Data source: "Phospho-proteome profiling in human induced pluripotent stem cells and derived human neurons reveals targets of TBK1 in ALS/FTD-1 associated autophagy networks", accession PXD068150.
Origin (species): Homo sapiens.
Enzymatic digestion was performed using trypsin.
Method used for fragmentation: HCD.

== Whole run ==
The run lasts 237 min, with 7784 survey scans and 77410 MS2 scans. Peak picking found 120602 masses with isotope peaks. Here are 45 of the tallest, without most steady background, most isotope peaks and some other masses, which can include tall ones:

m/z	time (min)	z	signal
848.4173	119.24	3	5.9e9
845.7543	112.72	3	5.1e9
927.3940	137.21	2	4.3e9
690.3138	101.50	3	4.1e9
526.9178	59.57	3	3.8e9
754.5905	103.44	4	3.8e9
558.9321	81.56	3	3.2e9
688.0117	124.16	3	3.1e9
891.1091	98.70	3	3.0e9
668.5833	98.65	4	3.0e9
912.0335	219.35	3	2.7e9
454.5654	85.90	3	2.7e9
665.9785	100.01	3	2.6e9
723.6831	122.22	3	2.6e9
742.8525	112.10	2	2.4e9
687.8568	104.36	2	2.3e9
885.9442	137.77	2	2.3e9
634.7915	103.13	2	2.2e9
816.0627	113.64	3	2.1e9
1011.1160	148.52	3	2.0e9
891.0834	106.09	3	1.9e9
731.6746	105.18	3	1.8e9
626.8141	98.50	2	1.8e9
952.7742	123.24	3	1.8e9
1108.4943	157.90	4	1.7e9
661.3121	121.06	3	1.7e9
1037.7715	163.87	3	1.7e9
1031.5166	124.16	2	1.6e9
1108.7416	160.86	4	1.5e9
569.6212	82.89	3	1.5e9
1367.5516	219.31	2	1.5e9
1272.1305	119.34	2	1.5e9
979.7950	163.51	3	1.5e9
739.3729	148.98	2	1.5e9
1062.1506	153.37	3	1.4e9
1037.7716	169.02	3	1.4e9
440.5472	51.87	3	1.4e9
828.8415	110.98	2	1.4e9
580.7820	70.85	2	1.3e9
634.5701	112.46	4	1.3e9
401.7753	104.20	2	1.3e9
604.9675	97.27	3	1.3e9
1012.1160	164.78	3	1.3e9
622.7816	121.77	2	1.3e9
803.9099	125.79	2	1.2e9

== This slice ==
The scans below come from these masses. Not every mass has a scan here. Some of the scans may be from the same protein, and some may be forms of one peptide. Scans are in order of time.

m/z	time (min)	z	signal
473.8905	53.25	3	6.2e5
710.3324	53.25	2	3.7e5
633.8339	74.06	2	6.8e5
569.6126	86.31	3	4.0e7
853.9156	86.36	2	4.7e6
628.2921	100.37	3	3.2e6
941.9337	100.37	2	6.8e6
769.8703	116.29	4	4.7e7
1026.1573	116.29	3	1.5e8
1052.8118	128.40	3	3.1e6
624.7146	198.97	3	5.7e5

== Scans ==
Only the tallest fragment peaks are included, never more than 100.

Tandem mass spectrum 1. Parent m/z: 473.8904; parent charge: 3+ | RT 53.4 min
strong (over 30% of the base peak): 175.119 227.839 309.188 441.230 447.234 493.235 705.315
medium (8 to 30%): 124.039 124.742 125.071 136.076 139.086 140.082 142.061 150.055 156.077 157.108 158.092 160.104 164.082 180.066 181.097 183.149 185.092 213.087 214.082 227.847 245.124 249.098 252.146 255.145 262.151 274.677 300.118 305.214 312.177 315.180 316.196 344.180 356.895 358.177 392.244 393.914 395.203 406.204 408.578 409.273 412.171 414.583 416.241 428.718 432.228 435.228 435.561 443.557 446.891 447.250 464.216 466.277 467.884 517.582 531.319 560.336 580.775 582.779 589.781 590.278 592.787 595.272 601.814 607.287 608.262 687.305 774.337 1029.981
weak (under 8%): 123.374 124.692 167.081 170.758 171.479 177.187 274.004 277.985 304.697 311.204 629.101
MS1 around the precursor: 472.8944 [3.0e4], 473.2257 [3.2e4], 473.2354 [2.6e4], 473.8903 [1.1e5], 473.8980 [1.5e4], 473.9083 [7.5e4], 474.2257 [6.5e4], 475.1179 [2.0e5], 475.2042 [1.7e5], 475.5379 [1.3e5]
Identified fragments:
157.108	y(1)-H2O
158.092	y(1)-NH3
175.119	y(1)
245.124	y(2)-NH3
262.151	y(2)
274.677	b(2)^2
300.118	internal-PDS
305.214	whole tag
309.188	b(3)-H3PO4^2
358.177	b(3)^2
392.244	b(1)
406.204	y(4)
441.230	parent-H3PO4^3
464.216	b(5)^2
467.884	parent-H2O^3
493.235	y(5)
531.319	b(2)-NH3
608.262	y(6)
687.305	y(7)-H2O
705.315	y(7)
774.337	y(8)-H3PO4
Best candidate: [TMTpro]-SRS[Phospho]PDSSGSR 0.99
From: Apoptotic chromatin condensation inducer in the nucleus (ACIN1, Q9UKV3)

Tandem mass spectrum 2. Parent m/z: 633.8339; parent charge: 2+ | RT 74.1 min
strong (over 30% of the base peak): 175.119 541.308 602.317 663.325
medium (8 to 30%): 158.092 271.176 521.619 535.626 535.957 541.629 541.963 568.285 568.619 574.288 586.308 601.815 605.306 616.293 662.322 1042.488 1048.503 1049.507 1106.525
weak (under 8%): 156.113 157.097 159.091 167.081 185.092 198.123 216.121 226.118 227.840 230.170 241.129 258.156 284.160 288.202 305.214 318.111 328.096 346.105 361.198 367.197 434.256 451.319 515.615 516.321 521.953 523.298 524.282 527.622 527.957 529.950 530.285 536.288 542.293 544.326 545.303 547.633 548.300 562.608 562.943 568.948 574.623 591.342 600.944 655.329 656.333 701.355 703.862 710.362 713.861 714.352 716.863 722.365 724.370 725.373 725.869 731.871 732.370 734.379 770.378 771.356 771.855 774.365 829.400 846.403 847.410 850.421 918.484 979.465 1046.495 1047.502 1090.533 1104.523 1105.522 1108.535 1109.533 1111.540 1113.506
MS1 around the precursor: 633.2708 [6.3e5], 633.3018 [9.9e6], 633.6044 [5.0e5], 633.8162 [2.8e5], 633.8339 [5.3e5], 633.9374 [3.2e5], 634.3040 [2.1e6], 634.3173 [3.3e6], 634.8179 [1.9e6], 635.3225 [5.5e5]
Identified fragments:
158.092	y(1)-NH3
175.119	y(1)
271.176	y(2)-NH3
288.202	y(2)
305.214	whole tag
545.303	y(4)
656.333	y(5)-H2O
722.365	b(4)
850.421	b(5)
979.465	b(6)
Best candidate: [TMTpro]-NSSEQELR 0.40
From: Endophilin-B1 (SH3GLB1, Q9Y371), if the peptide is right

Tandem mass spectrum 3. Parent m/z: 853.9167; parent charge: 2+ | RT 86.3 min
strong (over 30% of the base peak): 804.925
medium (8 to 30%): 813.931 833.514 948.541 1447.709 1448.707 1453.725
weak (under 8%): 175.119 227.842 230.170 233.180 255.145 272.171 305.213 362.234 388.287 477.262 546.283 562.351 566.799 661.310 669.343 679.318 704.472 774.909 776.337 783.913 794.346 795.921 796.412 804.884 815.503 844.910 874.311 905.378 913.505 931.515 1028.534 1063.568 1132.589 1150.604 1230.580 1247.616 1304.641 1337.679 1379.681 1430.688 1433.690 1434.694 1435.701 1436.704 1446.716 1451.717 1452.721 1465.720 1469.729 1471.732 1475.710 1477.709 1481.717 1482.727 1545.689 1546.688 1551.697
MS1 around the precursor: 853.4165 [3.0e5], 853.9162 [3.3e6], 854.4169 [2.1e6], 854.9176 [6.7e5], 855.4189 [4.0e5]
Identified fragments:
175.119	y(1)
255.145	y(2)-NH3
272.171	y(2)
305.213	whole tag
362.234	b(1)
477.262	b(2)
546.283	b(3)-H3PO4
562.351	internal-EK[TMTpro]
566.799	y(7)-H3PO4^2
661.310	b(4)-H3PO4
669.343	b(7)-H3PO4^2
704.472	y(3)
776.337	b(5)-H3PO4
804.925	parent-H3PO4^2
815.503	y(4)-H2O
833.514	y(4)
844.910	parent-H2O^2
874.311	b(5)
905.378	b(6)-H3PO4
931.515	y(5)-NH3
948.541	y(5)
1063.568	y(6)
1132.589	y(7)-H3PO4
1247.616	y(8)-H3PO4
1337.679	b(7)-H3PO4
Best candidate: [TMTpro]-GDS[Phospho]DDEK[TMTpro]PR 0.99
From: Apoptotic chromatin condensation inducer in the nucleus (ACIN1, Q9UKV3)

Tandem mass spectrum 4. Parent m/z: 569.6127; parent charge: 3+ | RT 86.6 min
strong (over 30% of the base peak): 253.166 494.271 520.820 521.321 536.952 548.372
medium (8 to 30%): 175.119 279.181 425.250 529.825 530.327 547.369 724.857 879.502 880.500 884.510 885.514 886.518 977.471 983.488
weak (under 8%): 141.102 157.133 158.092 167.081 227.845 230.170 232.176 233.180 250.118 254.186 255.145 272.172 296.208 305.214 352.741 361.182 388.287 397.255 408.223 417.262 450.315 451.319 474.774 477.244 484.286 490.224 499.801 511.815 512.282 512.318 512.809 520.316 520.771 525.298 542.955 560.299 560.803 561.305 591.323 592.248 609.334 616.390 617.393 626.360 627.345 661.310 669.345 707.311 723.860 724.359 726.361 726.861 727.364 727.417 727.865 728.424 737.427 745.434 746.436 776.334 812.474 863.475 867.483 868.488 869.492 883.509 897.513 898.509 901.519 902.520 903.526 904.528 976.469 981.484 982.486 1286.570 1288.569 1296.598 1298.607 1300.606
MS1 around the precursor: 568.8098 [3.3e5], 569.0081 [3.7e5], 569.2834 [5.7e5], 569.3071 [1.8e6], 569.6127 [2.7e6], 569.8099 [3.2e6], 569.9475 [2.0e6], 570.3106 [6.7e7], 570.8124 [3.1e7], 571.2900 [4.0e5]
Identified fragments:
158.092	y(1)-NH3
175.119	y(1)
255.145	y(2)-NH3
272.172	y(2)
305.214	whole tag
352.741	y(3)^2
417.262	y(4)^2
474.774	y(5)^2
536.952	parent-H3PO4^3
661.310	b(4)-H3PO4
669.345	b(7)-H3PO4^2
776.334	b(5)-H3PO4
Best candidate: [TMTpro]-GDS[Phospho]DDEK[TMTpro]PR 0.90
From: Apoptotic chromatin condensation inducer in the nucleus (ACIN1, Q9UKV3)

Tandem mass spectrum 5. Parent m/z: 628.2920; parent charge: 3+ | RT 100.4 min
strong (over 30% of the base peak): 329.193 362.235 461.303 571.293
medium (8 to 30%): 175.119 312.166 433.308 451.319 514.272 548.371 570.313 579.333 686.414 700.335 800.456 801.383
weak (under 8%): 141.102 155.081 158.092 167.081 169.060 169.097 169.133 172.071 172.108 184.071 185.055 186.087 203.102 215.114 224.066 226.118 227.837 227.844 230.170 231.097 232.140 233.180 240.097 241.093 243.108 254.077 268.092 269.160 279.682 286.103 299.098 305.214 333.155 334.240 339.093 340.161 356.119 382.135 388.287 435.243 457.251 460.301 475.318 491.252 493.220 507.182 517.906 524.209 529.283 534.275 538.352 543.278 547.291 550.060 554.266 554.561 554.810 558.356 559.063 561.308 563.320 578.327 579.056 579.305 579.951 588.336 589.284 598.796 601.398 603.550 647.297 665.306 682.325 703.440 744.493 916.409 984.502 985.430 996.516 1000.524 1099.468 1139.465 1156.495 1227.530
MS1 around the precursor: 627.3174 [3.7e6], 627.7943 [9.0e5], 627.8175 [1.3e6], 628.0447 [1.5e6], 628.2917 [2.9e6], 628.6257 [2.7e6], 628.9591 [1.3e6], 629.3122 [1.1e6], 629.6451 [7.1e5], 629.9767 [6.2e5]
Identified fragments:
141.102	internal-PA-CO
155.081	internal-PG
158.092	y(1)-NH3
169.097	internal-PA
172.071	internal-GN
175.119	y(1)
186.087	internal-GQ
203.102	internal-TE-CO
215.114	y(2)-NH3
226.118	internal-QP
231.097	internal-TE
232.140	y(2)
243.108	internal-AGN
305.214	whole tag
312.166	y(3)-NH3
329.193	y(3)
334.240	a(1)
340.161	internal-PAGN
362.235	b(1)
433.308	a(2)
457.251	y(4)
461.303	b(2)
493.220	y(10)-H3PO4^2
514.272	y(5)
554.266	y(6)-NH3
558.356	b(3)
571.293	y(6)
682.325	y(7)-H2O
686.414	b(5)
700.335	y(7)
800.456	b(6)
801.383	y(8)
916.409	y(9)
984.502	b(8)-H3PO4
985.430	y(10)-H3PO4
1099.468	y(11)-H3PO4
1156.495	y(12)-H3PO4
1227.530	y(13)-H3PO4
Best candidate: [TMTpro]-GVPAGNS[Phospho]DTEGGQPGR 0.99
From: Apoptotic chromatin condensation inducer in the nucleus (ACIN1, Q9UKV3)

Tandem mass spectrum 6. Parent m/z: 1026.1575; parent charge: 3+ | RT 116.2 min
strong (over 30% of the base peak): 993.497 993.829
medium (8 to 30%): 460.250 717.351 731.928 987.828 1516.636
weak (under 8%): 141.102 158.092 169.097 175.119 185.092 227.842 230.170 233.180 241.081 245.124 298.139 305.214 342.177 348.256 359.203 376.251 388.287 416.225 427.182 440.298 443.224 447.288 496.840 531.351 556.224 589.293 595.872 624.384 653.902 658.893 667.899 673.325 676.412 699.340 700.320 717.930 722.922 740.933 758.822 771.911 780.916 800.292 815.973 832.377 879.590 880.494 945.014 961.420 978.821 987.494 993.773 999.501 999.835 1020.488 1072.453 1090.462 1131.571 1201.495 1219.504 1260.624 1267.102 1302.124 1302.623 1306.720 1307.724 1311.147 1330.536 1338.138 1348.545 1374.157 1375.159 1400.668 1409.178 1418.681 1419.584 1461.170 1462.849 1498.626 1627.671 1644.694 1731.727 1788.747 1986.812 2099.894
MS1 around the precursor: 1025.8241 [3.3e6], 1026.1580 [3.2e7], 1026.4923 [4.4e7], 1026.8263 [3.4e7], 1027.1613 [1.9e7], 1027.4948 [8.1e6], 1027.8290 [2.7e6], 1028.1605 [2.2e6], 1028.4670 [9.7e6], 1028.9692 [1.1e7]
Identified fragments:
141.102	internal-PA-CO
158.092	y(1)-NH3
169.097	internal-PA
175.119	y(1)
185.092	internal-PS
245.124	y(2)-NH3
298.139	internal-PAE
305.214	whole tag
342.177	y(3)-NH3
348.256	a(1)
359.203	y(3)
376.251	b(1)
427.182	internal-PAEE
440.298	b(3)^2
443.224	y(4)-NH3
447.288	b(2)
460.250	y(4)
496.840	b(4)^2
531.351	b(5)-H3PO4^2
556.224	internal-PAEEE
589.293	y(5)
595.872	b(6)-H3PO4^2
624.384	b(7)-H3PO4^2
667.899	b(8)-H3PO4^2
699.340	y(6)-H2O
700.320	y(6)-NH3
717.351	y(6)
731.928	b(9)-H3PO4^2
758.822	y(13)^2
771.911	b(9)-H2O^2
780.916	b(9)^2
815.973	b(11)-H3PO4^2
832.377	y(7)
879.590	b(3)
880.494	b(12)-H3PO4^2
945.014	b(13)-H3PO4^2
961.420	y(8)
993.497	parent-H3PO4^3
993.829	parent-H3PO4^3 13C
1020.488	parent-NH3^3
1072.453	y(9)-H2O
1090.462	y(9)
1131.571	b(16)-H3PO4^2
1201.495	y(10)-H2O
1219.504	y(10)
1302.124	y(21)-H3PO4^2
1302.623	y(21)-H3PO4^2 13C
1330.536	y(11)-H2O
1348.545	y(11)
1419.584	y(12)
1462.849	b(9)-H3PO4
1498.626	y(13)-H2O
1516.636	y(13)
1627.671	y(14)-NH3
1644.694	y(14)
1731.727	y(15)
1788.747	y(16)
1986.812	y(18)-H3PO4
2099.894	y(19)-H3PO4
Best candidate: [TMTpro]-AAK[TMTpro]LS[Phospho]EGSQPAEEEEDQETPSR 0.99
From: Apoptotic chromatin condensation inducer in the nucleus (ACIN1, Q9UKV3)

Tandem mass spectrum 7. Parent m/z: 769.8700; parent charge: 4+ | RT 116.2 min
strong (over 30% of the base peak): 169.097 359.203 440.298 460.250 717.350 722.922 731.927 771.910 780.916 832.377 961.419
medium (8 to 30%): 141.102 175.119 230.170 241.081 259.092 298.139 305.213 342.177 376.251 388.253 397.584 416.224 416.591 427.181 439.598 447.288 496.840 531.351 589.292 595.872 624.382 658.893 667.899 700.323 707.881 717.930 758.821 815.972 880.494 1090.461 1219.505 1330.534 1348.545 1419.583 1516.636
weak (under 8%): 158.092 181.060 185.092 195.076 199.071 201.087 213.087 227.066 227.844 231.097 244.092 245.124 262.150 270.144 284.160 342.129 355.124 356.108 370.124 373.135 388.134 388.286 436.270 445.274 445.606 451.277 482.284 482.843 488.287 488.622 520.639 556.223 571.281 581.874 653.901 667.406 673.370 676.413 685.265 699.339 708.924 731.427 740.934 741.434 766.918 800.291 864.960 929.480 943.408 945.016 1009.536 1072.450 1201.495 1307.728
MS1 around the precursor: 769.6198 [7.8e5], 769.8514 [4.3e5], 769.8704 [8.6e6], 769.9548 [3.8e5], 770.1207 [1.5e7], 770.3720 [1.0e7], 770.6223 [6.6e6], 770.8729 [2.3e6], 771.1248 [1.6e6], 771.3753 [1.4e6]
The same neutral mass as scan 6, in a different charge state and at about the same time. The peaks in common include that scan's y(7), y(8), y(9), y(10), y(11), y(12), y(13) and y(13)^2.
Identified fragments:
141.102	internal-PA-CO
158.092	y(1)-NH3
169.097	internal-PA
175.119	y(1)
185.092	internal-PS
201.087	internal-AE
213.087	internal-ET-H2O
231.097	internal-ET
241.081	internal-EE-H2O
244.092	internal-DQ
245.124	y(2)-NH3
259.092	internal-EE
262.150	y(2)
298.139	internal-PAE
305.213	whole tag
342.177	y(3)-NH3
355.124	internal-EDQ-H2O
359.203	y(3)
370.124	internal-EEE-H2O
373.135	internal-EDQ
376.251	b(1)
388.134	internal-EEE
427.181	internal-PAEE
440.298	b(3)^2
447.288	b(2)
460.250	y(4)
496.840	b(4)^2
531.351	b(5)-H3PO4^2
556.223	internal-PAEEE
571.281	y(5)-H2O
589.292	y(5)
595.872	b(6)-H3PO4^2
624.382	b(7)-H3PO4^2
667.899	b(8)-H3PO4^2
673.370	b(7)^2
685.265	internal-PAEEEE
699.339	y(6)-H2O
700.323	y(6)-NH3
707.881	b(8)-H2O^2
717.350	y(6)
731.927	b(9)-H3PO4^2
758.821	y(13)^2
771.910	b(9)-H2O^2
780.916	b(9)^2
815.972	b(11)-H3PO4^2
832.377	y(7)
864.960	b(11)^2
880.494	b(12)-H3PO4^2
929.480	b(12)^2
943.408	y(8)-H2O
945.016	b(13)-H3PO4^2
961.419	y(8)
1009.536	b(14)-H3PO4^2
1072.450	y(9)-H2O
1090.461	y(9)
1201.495	y(10)-H2O
1219.505	y(10)
1330.534	y(11)-H2O
1348.545	y(11)
1419.583	y(12)
1516.636	y(13)
Best candidate: [TMTpro]-AAK[TMTpro]LS[Phospho]EGSQPAEEEEDQETPSR 0.99
From: Apoptotic chromatin condensation inducer in the nucleus (ACIN1, Q9UKV3)

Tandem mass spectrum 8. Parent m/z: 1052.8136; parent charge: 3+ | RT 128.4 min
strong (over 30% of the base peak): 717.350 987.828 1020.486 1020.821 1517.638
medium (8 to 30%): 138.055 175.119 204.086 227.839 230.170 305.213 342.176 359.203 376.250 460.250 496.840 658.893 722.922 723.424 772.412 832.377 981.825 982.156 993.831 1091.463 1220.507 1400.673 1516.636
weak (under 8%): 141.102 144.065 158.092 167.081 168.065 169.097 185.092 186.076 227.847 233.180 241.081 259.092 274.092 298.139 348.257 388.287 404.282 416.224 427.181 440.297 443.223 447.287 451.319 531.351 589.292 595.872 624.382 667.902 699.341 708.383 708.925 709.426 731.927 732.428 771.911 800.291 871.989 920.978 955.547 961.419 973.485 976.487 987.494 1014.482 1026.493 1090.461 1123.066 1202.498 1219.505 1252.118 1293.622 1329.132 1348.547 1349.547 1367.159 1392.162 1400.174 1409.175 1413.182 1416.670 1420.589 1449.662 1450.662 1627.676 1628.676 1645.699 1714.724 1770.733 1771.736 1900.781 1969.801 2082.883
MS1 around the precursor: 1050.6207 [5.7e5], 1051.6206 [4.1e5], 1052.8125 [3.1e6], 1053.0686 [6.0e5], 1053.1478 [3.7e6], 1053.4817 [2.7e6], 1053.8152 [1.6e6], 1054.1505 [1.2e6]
Relative to scan 7, this peptide measures about 79.97 Da heavier. Recurring here: scan 7's y(5), y(6), y(7), y(8), y(9), y(10), y(11) and y(13).
Identified fragments:
158.092	y(1)-NH3
175.119	y(1)
298.139	internal-PAE
305.213	whole tag
342.176	y(3)-NH3
348.257	a(1)
359.203	y(3)
376.250	b(1)
427.181	internal-PAEE
440.297	b(3)^2
443.223	y(4)-NH3
447.287	b(2)
460.250	y(4)
496.840	b(4)^2
531.351	b(5)-H3PO4^2
589.292	y(5)
595.872	b(6)-H3PO4^2
624.382	b(7)-H3PO4^2
699.341	y(6)-H2O
717.350	y(6)
771.911	b(9)-H3PO4^2
772.412	b(9)-H3PO4^2 13C
832.377	y(7)
961.419	y(8)
1090.461	y(9)
1091.463	y(9) 13C
1219.505	y(10)
1348.547	y(11)
1516.636	y(13)
1517.638	y(13) 13C
1627.676	y(14)-NH3
1628.676	y(14)-NH3 13C
1770.733	y(16)-H3PO4
Best candidate: [TMTpro]-AAK[TMTpro]LS[Phospho]EGS[Phospho]QPAEEEEDQETPSR 0.99
From: Apoptotic chromatin condensation inducer in the nucleus (ACIN1, Q9UKV3)

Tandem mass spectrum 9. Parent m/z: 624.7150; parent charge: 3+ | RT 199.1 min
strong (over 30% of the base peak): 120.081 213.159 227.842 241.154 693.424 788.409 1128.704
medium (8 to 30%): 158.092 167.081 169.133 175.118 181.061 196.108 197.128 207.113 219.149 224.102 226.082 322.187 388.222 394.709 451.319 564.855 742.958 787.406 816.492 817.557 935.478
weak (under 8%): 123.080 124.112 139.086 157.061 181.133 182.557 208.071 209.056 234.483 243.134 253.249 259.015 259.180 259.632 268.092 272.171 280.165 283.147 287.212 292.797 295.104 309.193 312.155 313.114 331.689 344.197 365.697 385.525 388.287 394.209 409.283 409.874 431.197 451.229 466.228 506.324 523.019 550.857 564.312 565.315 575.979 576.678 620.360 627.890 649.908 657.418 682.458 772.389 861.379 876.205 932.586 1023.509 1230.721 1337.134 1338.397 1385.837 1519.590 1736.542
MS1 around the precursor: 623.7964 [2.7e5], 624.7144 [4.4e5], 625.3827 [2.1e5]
Identified fragments: none made
Best candidate: unidentified

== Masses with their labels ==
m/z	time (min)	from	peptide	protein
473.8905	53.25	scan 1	[TMTpro]-SRS[Phospho]PDSSGSR	ACIN1
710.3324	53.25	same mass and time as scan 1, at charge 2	[TMTpro]-SRS[Phospho]PDSSGSR	ACIN1
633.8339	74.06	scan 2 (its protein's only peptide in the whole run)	[TMTpro]-NSSEQELR (only a guess)	SH3GLB1, if the peptide is right (rests on one peptide)
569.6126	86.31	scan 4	[TMTpro]-GDS[Phospho]DDEK[TMTpro]PR	ACIN1
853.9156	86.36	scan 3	[TMTpro]-GDS[Phospho]DDEK[TMTpro]PR	ACIN1
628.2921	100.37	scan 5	[TMTpro]-GVPAGNS[Phospho]DTEGGQPGR	ACIN1
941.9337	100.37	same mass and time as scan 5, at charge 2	[TMTpro]-GVPAGNS[Phospho]DTEGGQPGR	ACIN1
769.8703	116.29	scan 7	[TMTpro]-AAK[TMTpro]LS[Phospho]EGSQPAEEEEDQETPSR	ACIN1
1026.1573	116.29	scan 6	[TMTpro]-AAK[TMTpro]LS[Phospho]EGSQPAEEEEDQETPSR	ACIN1
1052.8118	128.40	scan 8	[TMTpro]-AAK[TMTpro]LS[Phospho]EGS[Phospho]QPAEEEEDQETPSR	ACIN1
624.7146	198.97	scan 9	not assigned	-

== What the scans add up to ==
- Scans 1, 3, 4, 5, 6, 7 and 8: 4 peptides of Apoptotic chromatin condensation inducer in the nucleus (ACIN1, Q9UKV3). These scans cover residues 214-222, 236-257, 593-602 and 832-847 of its 1341 residues.